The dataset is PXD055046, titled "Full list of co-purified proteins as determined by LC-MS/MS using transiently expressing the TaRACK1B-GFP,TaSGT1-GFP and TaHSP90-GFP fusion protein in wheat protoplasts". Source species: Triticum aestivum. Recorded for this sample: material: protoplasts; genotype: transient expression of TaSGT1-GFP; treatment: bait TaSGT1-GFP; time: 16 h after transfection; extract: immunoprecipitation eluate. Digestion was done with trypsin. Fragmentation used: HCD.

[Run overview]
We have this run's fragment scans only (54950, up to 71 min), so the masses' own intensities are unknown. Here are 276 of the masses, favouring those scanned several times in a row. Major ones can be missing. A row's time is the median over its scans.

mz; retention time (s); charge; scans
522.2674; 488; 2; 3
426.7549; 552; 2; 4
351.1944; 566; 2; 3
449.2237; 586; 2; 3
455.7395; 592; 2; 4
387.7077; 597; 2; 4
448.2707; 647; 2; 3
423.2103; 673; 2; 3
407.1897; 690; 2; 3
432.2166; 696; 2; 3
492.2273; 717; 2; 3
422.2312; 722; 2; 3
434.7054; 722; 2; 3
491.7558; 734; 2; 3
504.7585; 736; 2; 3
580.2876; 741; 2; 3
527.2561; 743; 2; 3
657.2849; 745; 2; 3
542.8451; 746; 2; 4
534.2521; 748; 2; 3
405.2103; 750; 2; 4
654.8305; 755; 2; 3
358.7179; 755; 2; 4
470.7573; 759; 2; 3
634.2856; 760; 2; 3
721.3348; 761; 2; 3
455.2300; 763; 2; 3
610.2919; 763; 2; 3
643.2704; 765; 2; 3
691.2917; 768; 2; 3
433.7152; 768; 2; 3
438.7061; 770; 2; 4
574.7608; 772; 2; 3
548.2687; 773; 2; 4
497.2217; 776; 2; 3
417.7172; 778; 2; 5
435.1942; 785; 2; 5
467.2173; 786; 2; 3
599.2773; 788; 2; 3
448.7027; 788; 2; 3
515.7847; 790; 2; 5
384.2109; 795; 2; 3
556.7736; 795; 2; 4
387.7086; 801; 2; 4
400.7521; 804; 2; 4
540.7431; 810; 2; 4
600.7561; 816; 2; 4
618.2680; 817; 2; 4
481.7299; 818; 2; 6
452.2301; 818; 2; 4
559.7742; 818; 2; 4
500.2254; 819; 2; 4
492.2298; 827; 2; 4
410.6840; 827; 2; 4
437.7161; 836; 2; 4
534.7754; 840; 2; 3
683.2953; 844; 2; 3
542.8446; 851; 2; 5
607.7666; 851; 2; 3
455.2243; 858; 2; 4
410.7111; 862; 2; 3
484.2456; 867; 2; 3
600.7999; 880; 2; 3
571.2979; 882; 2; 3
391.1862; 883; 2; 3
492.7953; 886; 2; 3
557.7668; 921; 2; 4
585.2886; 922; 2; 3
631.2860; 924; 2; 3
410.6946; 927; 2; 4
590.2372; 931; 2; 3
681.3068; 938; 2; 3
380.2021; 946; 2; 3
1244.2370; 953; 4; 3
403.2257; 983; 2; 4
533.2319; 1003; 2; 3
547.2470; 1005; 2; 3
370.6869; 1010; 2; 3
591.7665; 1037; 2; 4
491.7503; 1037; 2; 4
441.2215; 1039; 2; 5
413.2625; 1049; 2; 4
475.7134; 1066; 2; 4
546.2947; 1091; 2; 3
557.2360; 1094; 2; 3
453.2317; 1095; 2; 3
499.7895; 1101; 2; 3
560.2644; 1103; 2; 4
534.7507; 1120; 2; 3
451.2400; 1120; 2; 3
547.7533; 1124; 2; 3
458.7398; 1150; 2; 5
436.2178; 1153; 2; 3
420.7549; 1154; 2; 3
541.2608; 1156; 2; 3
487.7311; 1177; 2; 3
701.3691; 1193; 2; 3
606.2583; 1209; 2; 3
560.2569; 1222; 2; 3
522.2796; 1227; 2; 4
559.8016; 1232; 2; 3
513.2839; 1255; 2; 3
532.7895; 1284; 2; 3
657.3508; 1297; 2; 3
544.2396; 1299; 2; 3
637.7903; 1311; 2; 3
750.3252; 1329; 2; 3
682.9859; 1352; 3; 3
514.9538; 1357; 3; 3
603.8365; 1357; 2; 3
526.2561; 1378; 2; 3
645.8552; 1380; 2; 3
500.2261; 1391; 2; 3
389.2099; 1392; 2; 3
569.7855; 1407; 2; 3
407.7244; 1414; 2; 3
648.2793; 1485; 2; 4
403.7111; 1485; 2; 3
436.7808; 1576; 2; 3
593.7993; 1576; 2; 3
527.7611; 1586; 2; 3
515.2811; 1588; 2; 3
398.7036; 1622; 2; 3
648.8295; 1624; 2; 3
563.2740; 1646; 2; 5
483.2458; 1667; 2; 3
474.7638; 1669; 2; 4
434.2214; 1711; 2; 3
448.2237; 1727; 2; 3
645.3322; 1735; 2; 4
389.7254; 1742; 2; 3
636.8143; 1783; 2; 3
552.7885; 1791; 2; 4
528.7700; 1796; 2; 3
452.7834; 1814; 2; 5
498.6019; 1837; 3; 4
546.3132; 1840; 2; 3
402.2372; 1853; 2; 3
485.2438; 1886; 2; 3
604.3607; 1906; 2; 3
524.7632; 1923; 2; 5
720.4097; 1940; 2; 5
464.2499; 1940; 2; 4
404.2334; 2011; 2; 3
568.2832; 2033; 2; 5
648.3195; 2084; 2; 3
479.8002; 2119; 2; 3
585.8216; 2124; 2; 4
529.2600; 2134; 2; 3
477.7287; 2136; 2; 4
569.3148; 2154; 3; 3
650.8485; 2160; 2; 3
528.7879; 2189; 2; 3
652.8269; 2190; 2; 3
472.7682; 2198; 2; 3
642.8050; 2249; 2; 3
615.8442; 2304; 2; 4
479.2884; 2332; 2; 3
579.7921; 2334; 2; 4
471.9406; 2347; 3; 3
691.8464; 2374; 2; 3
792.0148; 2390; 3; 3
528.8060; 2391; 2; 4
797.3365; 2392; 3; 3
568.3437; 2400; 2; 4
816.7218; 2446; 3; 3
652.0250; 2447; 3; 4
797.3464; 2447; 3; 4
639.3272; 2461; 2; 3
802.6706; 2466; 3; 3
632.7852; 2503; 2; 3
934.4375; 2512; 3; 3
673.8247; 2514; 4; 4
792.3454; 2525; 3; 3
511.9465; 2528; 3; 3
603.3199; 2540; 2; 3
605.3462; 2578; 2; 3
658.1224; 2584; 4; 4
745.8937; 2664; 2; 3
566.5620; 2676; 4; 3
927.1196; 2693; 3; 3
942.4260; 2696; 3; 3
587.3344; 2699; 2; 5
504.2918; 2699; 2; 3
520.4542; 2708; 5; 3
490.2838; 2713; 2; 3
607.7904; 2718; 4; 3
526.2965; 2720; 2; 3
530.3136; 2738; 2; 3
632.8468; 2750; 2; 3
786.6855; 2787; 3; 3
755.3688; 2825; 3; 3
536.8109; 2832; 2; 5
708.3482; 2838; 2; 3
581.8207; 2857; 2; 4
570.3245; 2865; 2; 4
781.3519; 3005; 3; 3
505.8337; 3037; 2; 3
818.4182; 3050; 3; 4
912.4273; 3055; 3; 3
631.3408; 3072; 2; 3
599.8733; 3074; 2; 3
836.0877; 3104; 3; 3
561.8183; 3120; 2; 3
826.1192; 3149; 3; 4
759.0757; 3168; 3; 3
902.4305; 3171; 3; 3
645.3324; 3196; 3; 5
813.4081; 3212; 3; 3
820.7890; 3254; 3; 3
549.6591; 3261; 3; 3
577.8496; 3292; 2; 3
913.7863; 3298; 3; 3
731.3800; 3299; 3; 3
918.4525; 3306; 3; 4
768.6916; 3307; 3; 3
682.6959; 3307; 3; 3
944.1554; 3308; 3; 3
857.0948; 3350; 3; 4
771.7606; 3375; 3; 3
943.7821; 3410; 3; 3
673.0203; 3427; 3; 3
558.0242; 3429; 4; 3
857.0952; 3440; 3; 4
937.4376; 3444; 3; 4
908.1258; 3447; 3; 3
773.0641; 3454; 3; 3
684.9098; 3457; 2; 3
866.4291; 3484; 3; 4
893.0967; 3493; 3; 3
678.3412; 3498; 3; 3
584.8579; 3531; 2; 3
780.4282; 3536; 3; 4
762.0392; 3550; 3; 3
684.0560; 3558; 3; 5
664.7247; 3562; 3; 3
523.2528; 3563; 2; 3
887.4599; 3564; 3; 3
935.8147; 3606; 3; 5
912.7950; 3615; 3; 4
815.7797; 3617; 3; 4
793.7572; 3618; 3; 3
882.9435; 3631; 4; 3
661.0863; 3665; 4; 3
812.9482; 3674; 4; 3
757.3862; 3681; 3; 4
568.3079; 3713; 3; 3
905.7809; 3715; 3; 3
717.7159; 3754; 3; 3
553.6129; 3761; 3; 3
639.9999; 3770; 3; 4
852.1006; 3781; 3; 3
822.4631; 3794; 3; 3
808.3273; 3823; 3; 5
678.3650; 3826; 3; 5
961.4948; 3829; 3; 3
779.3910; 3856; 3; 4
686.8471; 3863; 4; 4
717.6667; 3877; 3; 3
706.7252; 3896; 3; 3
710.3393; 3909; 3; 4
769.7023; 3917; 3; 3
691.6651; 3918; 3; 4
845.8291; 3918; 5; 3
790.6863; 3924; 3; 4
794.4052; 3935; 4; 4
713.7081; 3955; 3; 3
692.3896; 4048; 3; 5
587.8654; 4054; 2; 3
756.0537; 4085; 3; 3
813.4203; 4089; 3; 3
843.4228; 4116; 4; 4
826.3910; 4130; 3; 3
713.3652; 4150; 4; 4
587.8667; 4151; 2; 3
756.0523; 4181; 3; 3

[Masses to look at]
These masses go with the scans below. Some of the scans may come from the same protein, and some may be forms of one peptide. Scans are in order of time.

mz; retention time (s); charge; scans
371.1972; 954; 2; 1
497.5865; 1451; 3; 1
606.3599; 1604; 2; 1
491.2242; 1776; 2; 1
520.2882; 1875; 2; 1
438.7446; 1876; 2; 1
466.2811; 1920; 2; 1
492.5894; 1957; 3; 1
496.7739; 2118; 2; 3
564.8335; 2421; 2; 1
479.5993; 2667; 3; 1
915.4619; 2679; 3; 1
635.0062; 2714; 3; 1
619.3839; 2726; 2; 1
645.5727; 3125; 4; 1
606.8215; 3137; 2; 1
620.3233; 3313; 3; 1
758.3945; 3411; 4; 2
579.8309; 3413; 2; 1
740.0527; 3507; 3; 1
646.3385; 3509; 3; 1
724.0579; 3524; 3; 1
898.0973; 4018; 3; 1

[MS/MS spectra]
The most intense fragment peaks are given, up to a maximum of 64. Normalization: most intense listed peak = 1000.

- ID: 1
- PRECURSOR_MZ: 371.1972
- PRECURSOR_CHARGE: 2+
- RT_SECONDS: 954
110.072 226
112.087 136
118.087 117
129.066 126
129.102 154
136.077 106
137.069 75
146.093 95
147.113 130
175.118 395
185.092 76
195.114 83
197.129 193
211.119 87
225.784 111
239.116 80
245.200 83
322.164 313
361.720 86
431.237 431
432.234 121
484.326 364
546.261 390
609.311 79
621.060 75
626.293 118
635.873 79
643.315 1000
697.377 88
Candidates: unassigned

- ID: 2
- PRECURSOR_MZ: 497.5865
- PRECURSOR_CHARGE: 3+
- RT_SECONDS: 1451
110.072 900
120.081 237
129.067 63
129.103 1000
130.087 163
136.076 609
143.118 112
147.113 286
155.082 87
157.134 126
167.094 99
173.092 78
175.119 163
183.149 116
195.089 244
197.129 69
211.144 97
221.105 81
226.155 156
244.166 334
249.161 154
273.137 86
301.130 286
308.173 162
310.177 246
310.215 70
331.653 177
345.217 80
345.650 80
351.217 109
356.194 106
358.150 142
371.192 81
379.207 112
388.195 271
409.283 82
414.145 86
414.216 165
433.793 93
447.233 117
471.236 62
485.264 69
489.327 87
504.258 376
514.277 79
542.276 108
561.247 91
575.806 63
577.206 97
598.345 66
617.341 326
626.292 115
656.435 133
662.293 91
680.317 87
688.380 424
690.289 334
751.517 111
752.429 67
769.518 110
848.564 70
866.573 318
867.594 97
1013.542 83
Candidates:
1. LYHM(ox)EIALGHYK	99%
Source protein: GST N-terminal domain-containing protein (CFC21_101949, A0A9R1M4N6)
Ion assignments:
| m/z | ion |
|---|---|
| 110.072 | immonium H |
| 129.103 | y(1)-H2O |
| 130.087 | y(1)-NH3 |
| 136.076 | immonium Y |
| 147.113 | y(1) |
| 249.161 | a(2) |
| 308.173 | internal LGH |
| 310.177 | y(2) |
| 345.650 | b(5)++ |
| 358.150 | internal GHY |
| 379.207 | internal ALGH |
| 414.145 | internal HM(ox)E |
| 414.216 | b(3) |
| 447.233 | y(3) |
| 471.236 | internal LGHY |
| 504.258 | y(4) |
| 561.247 | b(4) |
| 577.206 | internal YHM(ox)E |
| 617.341 | y(5) |
| 626.292 | b(5)-CH4SO |
| 688.380 | y(6) |
| 690.289 | b(5) |
| 1013.542 | y(9)-CH4SO |

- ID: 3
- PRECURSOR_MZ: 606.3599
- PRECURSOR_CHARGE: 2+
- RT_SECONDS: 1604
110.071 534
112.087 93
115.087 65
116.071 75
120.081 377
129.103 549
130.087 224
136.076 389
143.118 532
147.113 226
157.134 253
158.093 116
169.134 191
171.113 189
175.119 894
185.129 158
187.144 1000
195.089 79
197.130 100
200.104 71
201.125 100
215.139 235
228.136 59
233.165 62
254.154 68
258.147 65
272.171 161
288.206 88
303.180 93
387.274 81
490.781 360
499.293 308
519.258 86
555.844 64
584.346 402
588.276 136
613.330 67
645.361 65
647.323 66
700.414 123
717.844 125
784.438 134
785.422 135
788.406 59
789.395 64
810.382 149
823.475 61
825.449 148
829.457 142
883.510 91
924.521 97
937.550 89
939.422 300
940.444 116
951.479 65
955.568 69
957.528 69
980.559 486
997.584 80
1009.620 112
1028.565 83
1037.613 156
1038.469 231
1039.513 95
Candidates:
1. TLPVREEVLR	90%
Source protein: alpha,alpha-trehalose-phosphate synthase (UDP-forming) (A0A3B6LM04)
Ion assignments:
| m/z | ion |
|---|---|
| 112.087 | immonium R-NH3 |
| 158.093 | y(1)-NH3 |
| 175.119 | y(1) |
| 187.144 | a(2) |
| 197.130 | b(2)-H2O |
| 215.139 | b(2) |
| 288.206 | y(2) |
| 387.274 | y(3) |
| 490.781 | y(8)-NH3++ |
| 499.293 | y(8)++ |
| 555.844 | y(9)++ |
| 645.361 | y(5) |
| 784.438 | y(6)-NH3 |
| 825.449 | b(7) |
| 883.510 | y(7)-NH3 |
| 924.521 | b(8) |
| 980.559 | y(8)-NH3 |
| 997.584 | y(8) |
| 1037.613 | b(9) |

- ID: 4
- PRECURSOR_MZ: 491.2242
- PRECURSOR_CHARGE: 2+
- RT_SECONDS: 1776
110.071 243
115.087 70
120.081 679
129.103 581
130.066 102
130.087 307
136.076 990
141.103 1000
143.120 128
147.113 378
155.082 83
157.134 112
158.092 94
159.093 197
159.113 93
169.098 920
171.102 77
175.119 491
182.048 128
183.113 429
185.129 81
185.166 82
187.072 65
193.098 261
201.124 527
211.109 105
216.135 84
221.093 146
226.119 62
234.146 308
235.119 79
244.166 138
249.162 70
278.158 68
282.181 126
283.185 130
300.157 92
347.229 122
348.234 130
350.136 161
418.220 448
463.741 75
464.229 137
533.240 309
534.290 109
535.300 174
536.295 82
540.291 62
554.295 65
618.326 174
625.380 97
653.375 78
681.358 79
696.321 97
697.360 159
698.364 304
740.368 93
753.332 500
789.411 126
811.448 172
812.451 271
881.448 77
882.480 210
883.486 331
Candidates:
1. EVGYDGWR	99%
Source protein: Alpha-amylase (LOC123061722, A0A3B6EJ50)
Ion assignments:
| m/z | ion |
|---|---|
| 136.076 | immonium Y |
| 158.092 | y(1)-NH3 |
| 159.093 | immonium W |
| 175.119 | y(1) |
| 201.124 | a(2) |
| 211.109 | b(2)-H2O |
| 418.220 | y(3) |
| 533.240 | y(4) |
| 696.321 | y(5) |
| 753.332 | y(6) |

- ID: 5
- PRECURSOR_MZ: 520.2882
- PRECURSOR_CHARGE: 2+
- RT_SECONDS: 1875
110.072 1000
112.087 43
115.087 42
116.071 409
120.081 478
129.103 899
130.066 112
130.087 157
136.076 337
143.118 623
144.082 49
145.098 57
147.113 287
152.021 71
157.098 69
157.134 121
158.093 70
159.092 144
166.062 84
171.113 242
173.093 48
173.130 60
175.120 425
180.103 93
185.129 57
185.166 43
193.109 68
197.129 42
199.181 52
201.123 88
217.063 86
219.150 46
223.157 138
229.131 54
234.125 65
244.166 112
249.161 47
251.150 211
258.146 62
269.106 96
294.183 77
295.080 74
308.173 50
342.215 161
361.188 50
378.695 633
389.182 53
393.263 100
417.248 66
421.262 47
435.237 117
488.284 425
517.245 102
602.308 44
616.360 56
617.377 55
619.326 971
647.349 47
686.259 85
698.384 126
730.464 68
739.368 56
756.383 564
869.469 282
Candidates:
1. GILHMALER	99%
Source protein: Alpha-amylase (LOC123061722, A0A3B6EJ50)
Ion assignments:
| m/z | ion |
|---|---|
| 110.072 | immonium H |
| 112.087 | immonium R-NH3 |
| 143.118 | a(2) |
| 157.134 | internal AL-CO |
| 158.093 | y(1)-NH3 |
| 171.113 | b(2) |
| 175.120 | y(1) |
| 185.129 | internal AL |
| 223.157 | internal LH-CO |
| 251.150 | internal LH |
| 269.106 | internal HM |
| 378.695 | y(6)++ |
| 417.248 | y(3) |
| 435.237 | y(7)++ |
| 488.284 | y(4) |
| 619.326 | y(5) |
| 756.383 | y(6) |
| 869.469 | y(7) |

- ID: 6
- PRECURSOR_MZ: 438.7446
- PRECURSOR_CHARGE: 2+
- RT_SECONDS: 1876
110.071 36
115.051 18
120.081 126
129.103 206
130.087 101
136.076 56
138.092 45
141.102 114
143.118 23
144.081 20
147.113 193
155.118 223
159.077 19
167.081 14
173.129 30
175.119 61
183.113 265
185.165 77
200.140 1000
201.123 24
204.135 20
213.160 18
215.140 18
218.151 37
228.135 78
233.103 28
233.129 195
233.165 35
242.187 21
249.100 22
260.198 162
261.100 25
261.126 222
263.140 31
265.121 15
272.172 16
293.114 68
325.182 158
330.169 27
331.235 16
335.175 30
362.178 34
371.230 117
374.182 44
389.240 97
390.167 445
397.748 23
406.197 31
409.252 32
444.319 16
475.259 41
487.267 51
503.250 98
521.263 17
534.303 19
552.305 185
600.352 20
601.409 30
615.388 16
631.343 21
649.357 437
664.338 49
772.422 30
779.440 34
Candidates:
1. NLPYELK	99%
Source protein: GST N-terminal domain-containing protein (CFC21_101949, A0A9R1M4N6)
Ion assignments:
| m/z | ion |
|---|---|
| 129.103 | y(1)-H2O |
| 130.087 | y(1)-NH3 |
| 136.076 | immonium Y |
| 147.113 | y(1) |
| 200.140 | a(2) |
| 228.135 | b(2) |
| 233.129 | internal PY-CO |
| 242.187 | y(2)-H2O |
| 260.198 | y(2) |
| 261.126 | internal PY |
| 265.121 | internal YE-CO |
| 293.114 | internal YE |
| 371.230 | y(3)-H2O |
| 389.240 | y(3) |
| 390.167 | internal PYE |
| 406.197 | internal YEL |
| 503.250 | internal LPYE |
| 552.305 | y(4) |
| 631.343 | y(5)-H2O |
| 649.357 | y(5) |

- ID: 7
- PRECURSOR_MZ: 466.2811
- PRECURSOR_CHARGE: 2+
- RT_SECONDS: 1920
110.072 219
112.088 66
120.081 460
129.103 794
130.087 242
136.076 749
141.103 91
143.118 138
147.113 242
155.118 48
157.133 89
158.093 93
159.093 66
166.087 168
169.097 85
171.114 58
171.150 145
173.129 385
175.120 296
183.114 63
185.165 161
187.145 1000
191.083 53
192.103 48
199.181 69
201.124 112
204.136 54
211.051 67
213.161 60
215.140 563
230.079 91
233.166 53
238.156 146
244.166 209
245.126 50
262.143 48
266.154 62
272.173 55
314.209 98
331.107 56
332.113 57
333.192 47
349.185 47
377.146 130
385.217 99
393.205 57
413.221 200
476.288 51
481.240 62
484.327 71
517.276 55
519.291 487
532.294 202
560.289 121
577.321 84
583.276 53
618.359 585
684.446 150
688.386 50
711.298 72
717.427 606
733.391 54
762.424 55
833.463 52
Candidates:
1. TLVVGLSSR	80%
Source protein: a variant or close relative of Alpha-amylase (LOC123061722, A0A3B6EJ50), if the peptide is right
Ion assignments:
| m/z | ion |
|---|---|
| 112.088 | immonium R-NH3 |
| 158.093 | y(1)-NH3 |
| 175.120 | y(1) |
| 187.145 | a(2) |
| 215.140 | b(2) |
| 245.126 | y(2)-NH3 |
| 314.209 | b(3) |
| 349.185 | y(3) |
| 519.291 | y(5) |
| 618.359 | y(6) |
| 717.427 | y(7) |

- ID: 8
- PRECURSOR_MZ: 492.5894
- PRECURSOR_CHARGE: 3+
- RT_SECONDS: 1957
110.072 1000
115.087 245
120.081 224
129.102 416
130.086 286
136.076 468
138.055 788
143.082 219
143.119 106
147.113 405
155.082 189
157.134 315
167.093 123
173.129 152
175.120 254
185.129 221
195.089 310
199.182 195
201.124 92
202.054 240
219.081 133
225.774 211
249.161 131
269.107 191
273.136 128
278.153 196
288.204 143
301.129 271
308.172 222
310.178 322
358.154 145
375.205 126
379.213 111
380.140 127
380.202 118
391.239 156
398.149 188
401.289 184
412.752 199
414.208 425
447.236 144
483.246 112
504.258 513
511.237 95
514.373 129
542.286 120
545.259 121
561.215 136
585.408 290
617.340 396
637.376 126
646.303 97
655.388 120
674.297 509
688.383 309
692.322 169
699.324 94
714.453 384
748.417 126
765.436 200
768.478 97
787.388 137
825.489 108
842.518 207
Candidates:
1. LYHMEIALGHYK via the M+1 peak	99%
Source protein: GST N-terminal domain-containing protein (CFC21_101949, A0A9R1M4N6)
Ion assignments:
| m/z | ion |
|---|---|
| 110.072 | immonium H |
| 129.102 | y(1)-H2O |
| 130.086 | y(1)-NH3 |
| 136.076 | immonium Y |
| 147.113 | y(1) |
| 249.161 | a(2) |
| 273.136 | b(4)++ |
| 308.172 | internal LGH |
| 310.178 | y(2) |
| 358.154 | internal GHY |
| 379.213 | internal ALGH |
| 380.140 | internal HME-H2O |
| 398.149 | internal HME |
| 414.208 | b(3) |
| 447.236 | y(3) |
| 504.258 | y(4) |
| 511.237 | internal HMEI |
| 545.259 | b(4) |
| 561.215 | internal YHME |
| 617.340 | y(5) |
| 646.303 | a(5) |
| 674.297 | b(5) |
| 688.383 | y(6) |
| 787.388 | b(6) |

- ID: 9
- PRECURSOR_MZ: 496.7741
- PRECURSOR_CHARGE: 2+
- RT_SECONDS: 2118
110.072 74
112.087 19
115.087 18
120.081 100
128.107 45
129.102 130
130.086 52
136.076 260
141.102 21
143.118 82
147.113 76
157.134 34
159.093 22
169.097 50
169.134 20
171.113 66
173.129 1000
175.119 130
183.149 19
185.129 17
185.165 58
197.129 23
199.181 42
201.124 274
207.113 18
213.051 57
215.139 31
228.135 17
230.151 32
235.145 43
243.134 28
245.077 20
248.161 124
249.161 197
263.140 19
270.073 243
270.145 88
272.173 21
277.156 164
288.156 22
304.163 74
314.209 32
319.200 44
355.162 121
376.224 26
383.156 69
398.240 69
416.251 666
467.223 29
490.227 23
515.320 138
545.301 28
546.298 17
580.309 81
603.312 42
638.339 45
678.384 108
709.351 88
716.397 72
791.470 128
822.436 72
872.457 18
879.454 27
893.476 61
Candidates:
1. VALELYER	98%
Source protein: alpha,alpha-trehalose-phosphate synthase (UDP-forming) (A0A3B6LM04)
Ion assignments:
| m/z | ion |
|---|---|
| 112.087 | immonium R-NH3 |
| 136.076 | immonium Y |
| 143.118 | a(2) |
| 171.113 | b(2) |
| 175.119 | y(1) |
| 304.163 | y(2) |
| 467.223 | y(3) |
| 580.309 | y(4) |
| 709.351 | y(5) |
| 822.436 | y(6) |
| 893.476 | y(7) |
Likely co-fragmented peptide: SILYVPATK (2+), giving y(1) 147.113, b(2) 201.124, y(2) 248.161, b(3) 314.209, y(3) 319.200, y(4) 416.251, y(5) 515.320, y(6) 678.384, y(7) 791.470

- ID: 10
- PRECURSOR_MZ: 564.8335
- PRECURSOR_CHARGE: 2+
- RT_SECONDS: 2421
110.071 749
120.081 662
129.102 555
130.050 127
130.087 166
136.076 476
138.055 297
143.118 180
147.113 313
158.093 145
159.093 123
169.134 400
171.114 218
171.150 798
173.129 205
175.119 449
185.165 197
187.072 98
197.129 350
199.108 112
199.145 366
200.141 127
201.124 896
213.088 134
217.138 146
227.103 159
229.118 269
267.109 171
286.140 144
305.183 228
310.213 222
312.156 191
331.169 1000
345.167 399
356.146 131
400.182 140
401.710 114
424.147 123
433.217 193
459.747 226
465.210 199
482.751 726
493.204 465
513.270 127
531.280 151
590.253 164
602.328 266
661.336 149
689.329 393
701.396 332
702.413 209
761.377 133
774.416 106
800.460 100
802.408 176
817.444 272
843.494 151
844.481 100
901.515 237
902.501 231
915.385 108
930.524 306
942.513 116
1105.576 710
Candidates:
1. VVIDGNLITGK	90%
Source protein: DJ-1/PfpI domain-containing protein (CFC21_095757, A0A9R1MXR4)
Ion assignments:
| m/z | ion |
|---|---|
| 129.102 | y(1)-H2O |
| 130.087 | y(1)-NH3 |
| 147.113 | y(1) |
| 171.150 | a(2) |
| 199.145 | b(2) |
| 305.183 | y(3) |
| 702.413 | y(7) |
| 817.444 | y(8) |
| 930.524 | y(9) |
Likely co-fragmented peptide: DITVVAGVEAR (2+), giving y(1) 175.119, b(2) 229.118, y(6) 602.328, y(7) 701.396, y(8) 800.460, y(9) 901.515

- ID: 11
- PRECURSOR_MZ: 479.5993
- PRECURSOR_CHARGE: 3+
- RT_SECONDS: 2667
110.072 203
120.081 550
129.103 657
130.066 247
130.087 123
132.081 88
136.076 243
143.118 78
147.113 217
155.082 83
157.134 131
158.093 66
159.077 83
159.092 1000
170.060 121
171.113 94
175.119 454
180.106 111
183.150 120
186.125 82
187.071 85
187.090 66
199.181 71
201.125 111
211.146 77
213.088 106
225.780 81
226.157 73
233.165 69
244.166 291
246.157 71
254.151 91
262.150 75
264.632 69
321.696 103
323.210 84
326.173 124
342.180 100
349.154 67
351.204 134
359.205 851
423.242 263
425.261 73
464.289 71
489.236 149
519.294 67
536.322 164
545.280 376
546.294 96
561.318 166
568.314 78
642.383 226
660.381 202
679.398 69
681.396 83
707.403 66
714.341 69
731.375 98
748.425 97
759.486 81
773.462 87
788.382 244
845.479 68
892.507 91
Candidates:
1. GKPPGVLGWWPSR	98%
Source protein: Alpha-amylase (LOC123061722, A0A3B6EJ50)
Ion assignments:
| m/z | ion |
|---|---|
| 158.093 | y(1)-NH3 |
| 159.092 | immonium W |
| 175.119 | y(1) |
| 180.106 | y(3)++ |
| 186.125 | b(2) |
| 254.151 | internal PGV |
| 262.150 | y(2) |
| 264.632 | y(4)-NH3++ |
| 323.210 | internal KPP |
| 342.180 | y(3)-NH3 |
| 351.204 | internal PPGV |
| 359.205 | y(3) |
| 464.289 | internal PPGVL |
| 519.294 | b(6)-NH3 |
| 536.322 | b(6) |
| 545.280 | y(4) |
| 714.341 | y(5)-NH3 |
| 731.375 | y(5) |
| 788.382 | y(6) |
| 892.507 | b(9) |

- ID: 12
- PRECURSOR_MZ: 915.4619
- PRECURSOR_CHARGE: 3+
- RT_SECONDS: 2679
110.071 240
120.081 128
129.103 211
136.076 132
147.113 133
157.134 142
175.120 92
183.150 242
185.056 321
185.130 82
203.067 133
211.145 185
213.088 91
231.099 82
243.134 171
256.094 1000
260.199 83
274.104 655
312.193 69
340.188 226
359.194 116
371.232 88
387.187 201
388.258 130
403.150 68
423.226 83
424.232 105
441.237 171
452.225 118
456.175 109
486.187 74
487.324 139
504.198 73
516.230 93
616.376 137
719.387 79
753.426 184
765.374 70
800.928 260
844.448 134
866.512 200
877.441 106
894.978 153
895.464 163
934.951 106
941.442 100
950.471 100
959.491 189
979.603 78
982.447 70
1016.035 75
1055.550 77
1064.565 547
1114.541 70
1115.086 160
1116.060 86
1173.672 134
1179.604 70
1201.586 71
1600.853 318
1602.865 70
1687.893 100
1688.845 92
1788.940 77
Candidates:
1. DSAIETPLETSPNSEGHILHEVQIK	99%
Source protein: Alpha-amylase (LOC123061722, A0A3B6EJ50)
Ion assignments:
| m/z | ion |
|---|---|
| 110.071 | immonium H |
| 129.103 | y(1)-H2O |
| 147.113 | y(1) |
| 157.134 | internal AI-CO |
| 183.150 | internal PL-CO |
| 185.056 | b(2)-H2O |
| 185.130 | internal AI |
| 203.067 | b(2) |
| 211.145 | internal PL |
| 213.088 | internal ET-H2O |
| 231.099 | internal ET |
| 243.134 | internal IE |
| 256.094 | b(3)-H2O |
| 260.199 | y(2) |
| 274.104 | b(3) |
| 312.193 | internal TPL |
| 340.188 | internal PLE |
| 359.194 | a(4) |
| 371.232 | y(3)-NH3 |
| 387.187 | b(4) |
| 388.258 | y(3) |
| 441.237 | internal IETP |
| 487.324 | y(4) |
| 516.230 | b(5) |
| 616.376 | y(5) |
| 753.426 | y(6) |
| 800.928 | y(14)++ |
| 844.448 | y(15)++ |
| 866.512 | y(7) |
| 894.978 | y(16)++ |
| 950.471 | y(17)-H2O++ |
| 959.491 | y(17)++ |
| 979.603 | y(8) |
| 1016.035 | y(18)++ |
| 1055.550 | y(19)-H2O++ |
| 1064.565 | y(19)++ |
| 1115.086 | y(20)++ |
| 1173.672 | y(10) |
| 1179.604 | y(21)++ |
| 1600.853 | y(14) |
| 1687.893 | y(15) |
| 1788.940 | y(16) |

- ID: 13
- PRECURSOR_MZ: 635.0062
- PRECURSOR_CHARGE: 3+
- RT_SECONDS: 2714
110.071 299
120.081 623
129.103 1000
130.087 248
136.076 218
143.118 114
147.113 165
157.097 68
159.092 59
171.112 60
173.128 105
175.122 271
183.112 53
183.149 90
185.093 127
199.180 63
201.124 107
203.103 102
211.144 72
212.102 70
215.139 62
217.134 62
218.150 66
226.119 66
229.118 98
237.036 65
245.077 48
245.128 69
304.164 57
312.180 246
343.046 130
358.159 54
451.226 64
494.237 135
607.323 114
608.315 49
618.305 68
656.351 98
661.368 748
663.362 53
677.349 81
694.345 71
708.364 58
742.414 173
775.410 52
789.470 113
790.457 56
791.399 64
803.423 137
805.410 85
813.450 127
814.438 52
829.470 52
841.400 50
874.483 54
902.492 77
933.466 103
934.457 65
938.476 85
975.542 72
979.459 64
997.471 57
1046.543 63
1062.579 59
Candidates:
1. GLDHAISFSSVKPIFER	99%
Source protein: GST C-terminal domain-containing protein (LOC123172975, A0A3B6U1P5)
Ion assignments:
| m/z | ion |
|---|---|
| 110.071 | immonium H |
| 120.081 | immonium F |
| 143.118 | a(2) |
| 171.112 | b(2) |
| 175.122 | y(1) |
| 212.102 | b(4)++ |
| 226.119 | y(3)++ |
| 304.164 | y(2) |
| 451.226 | y(3) |
| 494.237 | b(5) |
| 607.323 | b(6) |
| 661.368 | y(5) |
| 694.345 | b(7) |
| 789.470 | y(6) |
| 997.471 | b(10)-H2O |
| 1062.579 | y(9) |

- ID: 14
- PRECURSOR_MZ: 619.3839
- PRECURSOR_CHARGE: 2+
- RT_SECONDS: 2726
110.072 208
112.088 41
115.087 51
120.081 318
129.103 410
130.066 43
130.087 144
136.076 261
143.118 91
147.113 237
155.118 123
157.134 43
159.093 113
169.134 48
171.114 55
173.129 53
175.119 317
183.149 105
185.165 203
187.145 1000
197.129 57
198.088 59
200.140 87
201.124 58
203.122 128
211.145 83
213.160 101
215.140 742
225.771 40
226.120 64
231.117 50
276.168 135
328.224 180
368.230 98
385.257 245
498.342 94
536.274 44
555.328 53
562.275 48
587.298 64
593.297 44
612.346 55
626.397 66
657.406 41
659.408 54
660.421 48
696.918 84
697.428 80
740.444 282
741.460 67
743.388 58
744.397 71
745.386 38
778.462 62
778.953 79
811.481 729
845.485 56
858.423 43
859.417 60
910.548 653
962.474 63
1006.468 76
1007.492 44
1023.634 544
Candidates:
1. TIIVANQLPIR	99%
Source protein: alpha,alpha-trehalose-phosphate synthase (UDP-forming) (A0A3B6LM04)
Ion assignments:
| m/z | ion |
|---|---|
| 112.088 | immonium R-NH3 |
| 143.118 | internal VA-CO |
| 171.114 | internal VA |
| 175.119 | y(1) |
| 183.149 | internal LP-CO |
| 185.165 | internal IV-CO |
| 187.145 | a(2) |
| 197.129 | b(2)-H2O |
| 211.145 | internal LP |
| 213.160 | internal IV |
| 215.140 | b(2) |
| 328.224 | b(3) |
| 368.230 | y(3)-NH3 |
| 385.257 | y(3) |
| 498.342 | y(4) |
| 626.397 | y(5) |
| 811.481 | y(7) |
| 910.548 | y(8) |
| 1023.634 | y(9) |

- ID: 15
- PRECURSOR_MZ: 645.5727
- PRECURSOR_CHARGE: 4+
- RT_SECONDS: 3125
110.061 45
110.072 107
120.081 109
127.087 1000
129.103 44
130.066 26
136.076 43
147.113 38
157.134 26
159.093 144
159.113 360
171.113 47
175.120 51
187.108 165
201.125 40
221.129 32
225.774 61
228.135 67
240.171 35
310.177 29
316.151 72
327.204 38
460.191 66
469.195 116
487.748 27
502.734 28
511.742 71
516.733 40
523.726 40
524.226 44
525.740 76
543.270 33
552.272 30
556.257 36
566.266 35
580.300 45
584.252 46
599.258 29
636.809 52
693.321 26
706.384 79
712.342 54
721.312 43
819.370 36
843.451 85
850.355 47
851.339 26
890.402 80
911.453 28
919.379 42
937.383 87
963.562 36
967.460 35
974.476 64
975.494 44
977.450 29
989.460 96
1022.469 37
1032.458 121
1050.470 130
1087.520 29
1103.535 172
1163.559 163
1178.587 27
Candidates:
1. IGAGHFEPTGPINWIVAAEGHDYK	90%
Source protein: Alpha-amylase (LOC123061722, A0A3B6EJ50)
Ion assignments:
| m/z | ion |
|---|---|
| 110.072 | immonium H |
| 120.081 | immonium F |
| 129.103 | y(1)-H2O |
| 136.076 | immonium Y |
| 147.113 | y(1) |
| 159.093 | immonium W |
| 171.113 | b(2) |
| 310.177 | y(2) |
| 543.270 | y(10)-NH3++ |
| 580.300 | b(12)-H2O++ |
| 712.342 | b(7) |
| 819.370 | y(7) |
| 890.402 | y(8) |
| 967.460 | b(10) |

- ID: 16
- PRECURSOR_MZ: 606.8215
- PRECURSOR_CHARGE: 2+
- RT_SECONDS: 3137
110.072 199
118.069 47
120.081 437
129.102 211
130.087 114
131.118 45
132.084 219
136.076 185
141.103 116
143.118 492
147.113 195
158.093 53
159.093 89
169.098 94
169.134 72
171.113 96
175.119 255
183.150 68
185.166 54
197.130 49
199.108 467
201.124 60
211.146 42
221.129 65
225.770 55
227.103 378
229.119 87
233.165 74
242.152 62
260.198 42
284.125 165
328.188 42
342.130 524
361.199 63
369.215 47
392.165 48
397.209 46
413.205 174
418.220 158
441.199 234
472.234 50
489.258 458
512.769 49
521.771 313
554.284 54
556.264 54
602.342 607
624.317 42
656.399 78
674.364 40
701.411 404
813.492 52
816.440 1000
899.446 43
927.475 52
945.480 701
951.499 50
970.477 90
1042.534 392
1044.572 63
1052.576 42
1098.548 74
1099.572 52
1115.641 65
Candidates:
1. GLPEDVIAGWR	99%
Source protein: GST N-terminal domain-containing protein (CFC21_101949, A0A9R1M4N6)
Ion assignments:
| m/z | ion |
|---|---|
| 143.118 | a(2) |
| 158.093 | y(1)-NH3 |
| 159.093 | immonium W |
| 171.113 | b(2) |
| 175.119 | y(1) |
| 183.150 | internal LP-CO |
| 199.108 | internal PE-CO |
| 211.146 | internal LP |
| 227.103 | internal PE |
| 242.152 | internal IAG |
| 328.188 | internal DVI |
| 342.130 | internal PED |
| 361.199 | y(2) |
| 369.215 | a(4) |
| 397.209 | b(4) |
| 418.220 | y(3) |
| 441.199 | internal PEDV |
| 472.234 | y(4)-NH3 |
| 489.258 | y(4) |
| 512.769 | y(9)-H2O++ |
| 521.771 | y(9)++ |
| 554.284 | internal PEDVI |
| 602.342 | y(5) |
| 701.411 | y(6) |
| 816.440 | y(7) |
| 927.475 | y(8)-H2O |
| 945.480 | y(8) |
| 1042.534 | y(9) |

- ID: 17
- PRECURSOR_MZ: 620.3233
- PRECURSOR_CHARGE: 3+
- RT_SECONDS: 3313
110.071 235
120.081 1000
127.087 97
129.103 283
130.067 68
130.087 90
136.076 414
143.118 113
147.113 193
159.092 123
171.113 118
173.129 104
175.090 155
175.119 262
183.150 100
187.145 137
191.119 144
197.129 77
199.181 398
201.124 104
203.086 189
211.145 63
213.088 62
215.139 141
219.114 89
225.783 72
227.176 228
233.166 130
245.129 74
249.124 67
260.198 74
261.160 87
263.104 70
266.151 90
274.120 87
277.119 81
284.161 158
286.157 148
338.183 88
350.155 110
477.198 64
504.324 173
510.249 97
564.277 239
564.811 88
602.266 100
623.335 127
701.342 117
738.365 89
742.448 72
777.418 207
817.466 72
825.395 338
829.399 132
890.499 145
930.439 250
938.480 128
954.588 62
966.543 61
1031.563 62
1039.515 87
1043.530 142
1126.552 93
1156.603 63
Candidates:
1. LLAFEELLTQHPEYR	90%
Source protein: alpha,alpha-trehalose-phosphate synthase (UDP-forming) (A0A3B6LM04)
Ion assignments:
| m/z | ion |
|---|---|
| 110.071 | immonium H |
| 120.081 | immonium F |
| 136.076 | immonium Y |
| 175.119 | y(1) |
| 199.181 | a(2) |
| 227.176 | b(2) |
| 338.183 | y(2) |
| 477.198 | internal AFEE |
| 564.277 | y(4) |
| 701.342 | y(5) |
| 829.399 | y(6) |
| 930.439 | y(7) |
| 1043.530 | y(8) |
| 1156.603 | y(9) |

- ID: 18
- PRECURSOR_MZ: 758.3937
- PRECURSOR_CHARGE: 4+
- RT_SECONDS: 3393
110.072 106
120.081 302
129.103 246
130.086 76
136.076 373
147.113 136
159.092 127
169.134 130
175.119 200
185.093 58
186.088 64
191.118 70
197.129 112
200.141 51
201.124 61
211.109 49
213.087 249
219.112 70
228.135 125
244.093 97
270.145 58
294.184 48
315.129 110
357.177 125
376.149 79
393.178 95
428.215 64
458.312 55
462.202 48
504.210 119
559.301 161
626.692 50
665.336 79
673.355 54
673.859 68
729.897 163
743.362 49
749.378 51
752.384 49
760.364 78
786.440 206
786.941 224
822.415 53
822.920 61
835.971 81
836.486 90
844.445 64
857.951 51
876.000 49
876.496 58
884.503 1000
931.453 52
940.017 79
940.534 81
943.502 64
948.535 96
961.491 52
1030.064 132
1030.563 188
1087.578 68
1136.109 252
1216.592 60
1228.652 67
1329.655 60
Candidates:
1. INEAFGQPDYQPVILIDRPLHFYER	99%
Source protein: alpha,alpha-trehalose-phosphate synthase (UDP-forming) (A0A3B6LM04)
Ion assignments:
| m/z | ion |
|---|---|
| 110.072 | immonium H |
| 120.081 | immonium F |
| 136.076 | immonium Y |
| 169.134 | internal PV-CO |
| 175.119 | y(1) |
| 185.093 | internal PD-CO |
| 186.088 | internal GQ |
| 191.118 | internal AF-CO |
| 197.129 | internal PV |
| 200.141 | a(2) |
| 211.109 | b(2)-NH3 |
| 213.087 | internal PD |
| 219.112 | internal AF |
| 228.135 | b(2) |
| 244.093 | internal NE |
| 315.129 | internal NEA |
| 357.177 | b(3) |
| 376.149 | internal PDY |
| 428.215 | b(4) |
| 462.202 | internal NEAF |
| 504.210 | internal QPDY |
| 559.301 | y(8)++ |
| 673.355 | y(10)++ |
| 673.859 | y(10)++ 13C |
| 729.897 | y(11)++ |
| 760.364 | b(7) |
| 786.440 | y(12)++ |
| 786.941 | y(12)++ 13C |
| 835.971 | y(13)++ |
| 884.503 | y(14)++ |
| 940.017 | y(15)-NH3++ |
| 948.535 | y(15)++ |
| 961.491 | y(7) |
| 1030.064 | y(16)++ |
| 1030.563 | y(16)++ 13C |
| 1087.578 | y(17)++ |
| 1136.109 | y(18)++ |
| 1228.652 | y(20)++ |

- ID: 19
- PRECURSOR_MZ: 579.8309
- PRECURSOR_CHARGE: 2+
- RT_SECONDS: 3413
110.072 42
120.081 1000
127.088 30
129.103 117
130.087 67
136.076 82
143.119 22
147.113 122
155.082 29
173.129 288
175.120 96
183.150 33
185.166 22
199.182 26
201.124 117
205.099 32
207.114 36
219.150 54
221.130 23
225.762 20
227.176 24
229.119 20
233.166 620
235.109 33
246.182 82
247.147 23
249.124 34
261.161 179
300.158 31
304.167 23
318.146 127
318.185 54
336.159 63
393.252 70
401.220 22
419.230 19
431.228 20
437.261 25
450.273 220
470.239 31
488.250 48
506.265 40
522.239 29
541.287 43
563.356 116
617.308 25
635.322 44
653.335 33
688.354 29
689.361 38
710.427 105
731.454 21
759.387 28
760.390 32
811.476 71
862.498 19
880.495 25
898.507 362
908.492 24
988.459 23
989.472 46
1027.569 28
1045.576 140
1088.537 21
Candidates:
1. IFSTFIGFVK	99%
Source protein: a variant or close relative of GST N-terminal domain-containing protein (CFC21_101949, A0A9R1M4N6)
Ion assignments:
| m/z | ion |
|---|---|
| 120.081 | immonium F |
| 129.103 | y(1)-H2O |
| 130.087 | y(1)-NH3 |
| 147.113 | y(1) |
| 205.099 | internal GF |
| 207.114 | internal FS-CO |
| 219.150 | internal FV-CO |
| 221.130 | internal TF-CO |
| 233.166 | a(2) |
| 235.109 | internal FS |
| 246.182 | y(2) |
| 247.147 | internal FV |
| 249.124 | internal TF |
| 261.161 | b(2) |
| 304.167 | internal GFV |
| 318.146 | internal FST-H2O |
| 318.185 | internal FIG |
| 336.159 | internal FST |
| 393.252 | y(3) |
| 419.230 | internal TFIG |
| 431.228 | b(4)-H2O |
| 450.273 | y(4) |
| 563.356 | y(5) |
| 710.427 | y(6) |
| 811.476 | y(7) |
| 880.495 | y(8)-H2O |
| 898.507 | y(8) |
| 1027.569 | y(9)-H2O |
| 1045.576 | y(9) |

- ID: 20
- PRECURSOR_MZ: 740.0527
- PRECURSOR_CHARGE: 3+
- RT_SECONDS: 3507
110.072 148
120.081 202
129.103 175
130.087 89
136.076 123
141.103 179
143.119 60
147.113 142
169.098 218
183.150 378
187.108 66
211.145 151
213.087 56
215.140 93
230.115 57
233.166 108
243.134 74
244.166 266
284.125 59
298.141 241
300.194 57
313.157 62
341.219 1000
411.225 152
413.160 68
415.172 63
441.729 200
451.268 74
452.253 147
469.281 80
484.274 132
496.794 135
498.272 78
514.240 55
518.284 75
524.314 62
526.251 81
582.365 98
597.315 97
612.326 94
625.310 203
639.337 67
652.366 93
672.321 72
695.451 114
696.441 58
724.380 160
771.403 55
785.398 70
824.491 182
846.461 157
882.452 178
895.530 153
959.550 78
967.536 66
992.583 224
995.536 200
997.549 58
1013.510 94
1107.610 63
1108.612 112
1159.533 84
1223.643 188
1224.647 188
Candidates:
1. LEDKWVADSDVITQVLEEK via the M+1 peak	90%
Source protein: GST N-terminal domain-containing protein (CFC21_101949, A0A9R1M4N6)
Ion assignments:
| m/z | ion |
|---|---|
| 129.103 | y(1)-H2O |
| 130.087 | y(1)-NH3 |
| 147.113 | y(1) |
| 215.140 | a(2) |
| 243.134 | b(2) |
| 514.240 | b(9)-NH3++ |
| 518.284 | y(4) |
| 771.403 | b(6) |
| 846.461 | y(7) |
| 959.550 | y(8) |
| 1159.533 | b(10) |

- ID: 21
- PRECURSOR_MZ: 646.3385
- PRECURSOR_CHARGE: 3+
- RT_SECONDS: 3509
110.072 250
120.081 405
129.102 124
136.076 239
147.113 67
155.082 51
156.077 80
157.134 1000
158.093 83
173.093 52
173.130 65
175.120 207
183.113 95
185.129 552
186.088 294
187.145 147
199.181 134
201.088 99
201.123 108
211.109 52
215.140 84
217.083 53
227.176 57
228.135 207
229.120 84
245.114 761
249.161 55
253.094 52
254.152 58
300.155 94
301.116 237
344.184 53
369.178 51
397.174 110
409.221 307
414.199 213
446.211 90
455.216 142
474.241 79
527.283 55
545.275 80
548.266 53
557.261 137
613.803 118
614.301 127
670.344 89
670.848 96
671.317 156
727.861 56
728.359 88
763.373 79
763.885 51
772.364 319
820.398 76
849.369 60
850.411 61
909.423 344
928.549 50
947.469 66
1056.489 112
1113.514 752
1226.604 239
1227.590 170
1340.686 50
Candidates:
1. ALLNADLIGFHTFDYAR	99%
Source protein: alpha,alpha-trehalose-phosphate synthase (UDP-forming) (A0A3B6LM04)
Ion assignments:
| m/z | ion |
|---|---|
| 110.072 | immonium H |
| 120.081 | immonium F |
| 136.076 | immonium Y |
| 157.134 | a(2) |
| 158.093 | y(1)-NH3 |
| 175.120 | y(1) |
| 185.129 | b(2) |
| 186.088 | internal NA |
| 199.181 | internal LL-CO |
| 201.123 | internal DL-CO |
| 227.176 | internal LL |
| 228.135 | internal LN |
| 229.120 | internal DL |
| 300.155 | internal ADL |
| 301.116 | internal NAD |
| 409.221 | y(3) |
| 414.199 | internal LNAD |
| 446.211 | y(7)-H2O++ |
| 455.216 | y(7)++ |
| 557.261 | y(9)++ |
| 613.803 | y(10)++ |
| 614.301 | y(10)++ 13C |
| 670.344 | y(11)++ |
| 670.848 | y(11)++ 13C |
| 671.317 | y(5) |
| 727.861 | y(12)++ |
| 728.359 | y(12)++ 13C |
| 763.373 | y(13)++ |
| 772.364 | y(6) |
| 820.398 | y(14)++ |
| 909.423 | y(7) |
| 1056.489 | y(8) |
| 1113.514 | y(9) |
| 1226.604 | y(10) |

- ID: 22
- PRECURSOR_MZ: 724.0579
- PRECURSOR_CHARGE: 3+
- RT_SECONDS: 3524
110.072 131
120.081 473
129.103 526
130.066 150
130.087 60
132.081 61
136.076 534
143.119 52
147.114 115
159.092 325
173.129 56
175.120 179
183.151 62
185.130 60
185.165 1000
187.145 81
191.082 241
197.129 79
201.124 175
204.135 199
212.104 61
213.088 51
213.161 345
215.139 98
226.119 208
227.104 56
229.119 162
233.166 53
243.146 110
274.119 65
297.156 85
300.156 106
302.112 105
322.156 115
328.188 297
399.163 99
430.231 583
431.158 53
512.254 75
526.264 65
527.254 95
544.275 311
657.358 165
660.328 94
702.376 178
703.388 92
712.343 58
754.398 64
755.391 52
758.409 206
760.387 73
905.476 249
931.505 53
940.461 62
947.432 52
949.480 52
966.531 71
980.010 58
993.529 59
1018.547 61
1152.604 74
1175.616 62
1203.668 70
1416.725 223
Candidates:
1. LVDLANKPDWLFTINPEGK	99%
Source protein: GST N-terminal domain-containing protein (CFC21_101949, A0A9R1M4N6)
Ion assignments:
| m/z | ion |
|---|---|
| 120.081 | immonium F |
| 129.103 | y(1)-H2O |
| 130.087 | y(1)-NH3 |
| 147.114 | y(1) |
| 159.092 | immonium W |
| 185.130 | internal LA |
| 185.165 | a(2) |
| 187.145 | internal TI-CO |
| 197.129 | internal TI-H2O |
| 201.124 | internal DL-CO |
| 204.135 | y(2) |
| 212.104 | internal NP |
| 213.088 | internal PD |
| 213.161 | b(2) |
| 215.139 | internal TI |
| 227.104 | internal PE |
| 229.119 | internal DL |
| 243.146 | internal NK |
| 274.119 | internal DW-CO |
| 300.156 | internal DLA |
| 302.112 | internal DW |
| 328.188 | b(3) |
| 430.231 | y(4) |
| 512.254 | internal PDWL |
| 526.264 | y(5)-H2O |
| 527.254 | y(5)-NH3 |
| 544.275 | y(5) |
| 657.358 | y(6) |
| 758.409 | y(7) |
| 905.476 | y(8) |
| 966.531 | b(9) |
| 1152.604 | b(10) |
| 1416.725 | y(12) |

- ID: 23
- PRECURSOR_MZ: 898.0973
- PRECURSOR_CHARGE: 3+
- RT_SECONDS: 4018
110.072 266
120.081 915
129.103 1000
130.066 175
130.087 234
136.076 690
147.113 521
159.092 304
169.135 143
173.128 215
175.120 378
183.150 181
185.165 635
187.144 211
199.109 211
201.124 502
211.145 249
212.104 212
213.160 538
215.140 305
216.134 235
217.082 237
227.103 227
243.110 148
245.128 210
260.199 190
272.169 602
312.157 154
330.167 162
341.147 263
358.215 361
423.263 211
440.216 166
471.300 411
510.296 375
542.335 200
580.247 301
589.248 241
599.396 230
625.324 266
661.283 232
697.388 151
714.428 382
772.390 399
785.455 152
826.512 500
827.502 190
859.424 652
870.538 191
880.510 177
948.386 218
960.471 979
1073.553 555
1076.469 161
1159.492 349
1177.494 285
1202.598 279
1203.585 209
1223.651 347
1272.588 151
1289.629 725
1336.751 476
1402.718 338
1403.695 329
Candidates:
1. SKDTNDGTEQTLLSELTSFDSYLK	99%
Source protein: GST N-terminal domain-containing protein (CFC21_101949, A0A9R1M4N6)
Ion assignments:
| m/z | ion |
|---|---|
| 120.081 | immonium F |
| 129.103 | y(1)-H2O |
| 130.087 | y(1)-NH3 |
| 136.076 | immonium Y |
| 147.113 | y(1) |
| 173.128 | internal LS-CO |
| 187.144 | internal TL-CO |
| 199.109 | b(2)-NH3 |
| 201.124 | internal LS |
| 215.140 | internal TL |
| 216.134 | b(2) |
| 217.082 | internal DT |
| 260.199 | y(2) |
| 312.157 | internal LSE-H2O |
| 330.167 | internal LSE |
| 423.263 | y(3) |
| 510.296 | y(4) |
| 580.247 | b(11)-H2O++ |
| 589.248 | b(11)++ |
| 625.324 | y(5) |
| 661.283 | b(6) |
| 772.390 | y(6) |
| 859.424 | y(7) |
| 948.386 | b(9) |
| 960.471 | y(8) |
| 1073.553 | y(9) |
| 1076.469 | b(10) |
| 1159.492 | b(11)-H2O |
| 1177.494 | b(11) |
| 1202.598 | y(10) |
| 1272.588 | b(12)-H2O |
| 1289.629 | y(11) |
| 1402.718 | y(12) |

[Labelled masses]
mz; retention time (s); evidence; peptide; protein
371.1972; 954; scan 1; unknown; -
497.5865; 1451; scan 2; LYHM(ox)EIALGHYK; GST N-terminal domain-containing protein (A0A9R1M4N6)
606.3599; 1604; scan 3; TLPVREEVLR; alpha,alpha-trehalose-phosphate synthase (UDP-forming) (A0A3B6LM04)
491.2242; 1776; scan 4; EVGYDGWR; Alpha-amylase (A0A3B6EJ50)
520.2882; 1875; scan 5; GILHMALER; Alpha-amylase (A0A3B6EJ50)
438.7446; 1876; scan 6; NLPYELK; GST N-terminal domain-containing protein (A0A9R1M4N6)
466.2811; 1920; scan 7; TLVVGLSSR (uncertain); a variant or close relative of Alpha-amylase (A0A3B6EJ50), if the peptide is right
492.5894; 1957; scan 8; LYHMEIALGHYK via the M+1 peak; GST N-terminal domain-containing protein (A0A9R1M4N6)
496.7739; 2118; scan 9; VALELYER; alpha,alpha-trehalose-phosphate synthase (UDP-forming) (A0A3B6LM04)
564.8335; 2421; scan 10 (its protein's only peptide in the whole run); VVIDGNLITGK; DJ-1/PfpI domain-containing protein (A0A9R1MXR4) (rests on one peptide)
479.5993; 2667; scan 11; GKPPGVLGWWPSR; Alpha-amylase (A0A3B6EJ50)
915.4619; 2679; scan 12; DSAIETPLETSPNSEGHILHEVQIK; Alpha-amylase (A0A3B6EJ50)
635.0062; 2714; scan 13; GLDHAISFSSVKPIFER; GST C-terminal domain-containing protein (A0A3B6U1P5)
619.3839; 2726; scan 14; TIIVANQLPIR; alpha,alpha-trehalose-phosphate synthase (UDP-forming) (A0A3B6LM04)
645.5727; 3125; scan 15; IGAGHFEPTGPINWIVAAEGHDYK; Alpha-amylase (A0A3B6EJ50)
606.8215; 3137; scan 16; GLPEDVIAGWR; GST N-terminal domain-containing protein (A0A9R1M4N6)
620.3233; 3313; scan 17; LLAFEELLTQHPEYR; alpha,alpha-trehalose-phosphate synthase (UDP-forming) (A0A3B6LM04)
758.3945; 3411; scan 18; INEAFGQPDYQPVILIDRPLHFYER; alpha,alpha-trehalose-phosphate synthase (UDP-forming) (A0A3B6LM04)
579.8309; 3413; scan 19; IFSTFIGFVK; a variant or close relative of GST N-terminal domain-containing protein (A0A9R1M4N6)
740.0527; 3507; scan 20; LEDKWVADSDVITQVLEEK via the M+1 peak; GST N-terminal domain-containing protein (A0A9R1M4N6)
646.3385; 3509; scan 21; ALLNADLIGFHTFDYAR; alpha,alpha-trehalose-phosphate synthase (UDP-forming) (A0A3B6LM04)
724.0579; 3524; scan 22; LVDLANKPDWLFTINPEGK; GST N-terminal domain-containing protein (A0A9R1M4N6)
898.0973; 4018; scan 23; SKDTNDGTEQTLLSELTSFDSYLK; GST N-terminal domain-containing protein (A0A9R1M4N6)

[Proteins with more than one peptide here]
- Scans 2, 6, 8, 16, 19, 20, 22 and 23: 7 peptides of GST N-terminal domain-containing protein (CFC21_101949, A0A9R1M4N6) or of its close relatives.
- Scans 3, 9, 14, 17, 18 and 21: 6 peptides of alpha,alpha-trehalose-phosphate synthase (UDP-forming) (A0A3B6LM04). These scans cover residues 53-63, 118-125, 237-263, 351-365 and 398-422 of its 871 residues.
- Scans 4, 5, 11, 12 and 15: 5 peptides of Alpha-amylase (LOC123061722, A0A3B6EJ50). These scans cover residues 149-173, 641-648, 718-726, 737-749 and 842-865 of its 871 residues. Scan 7 may belong here too.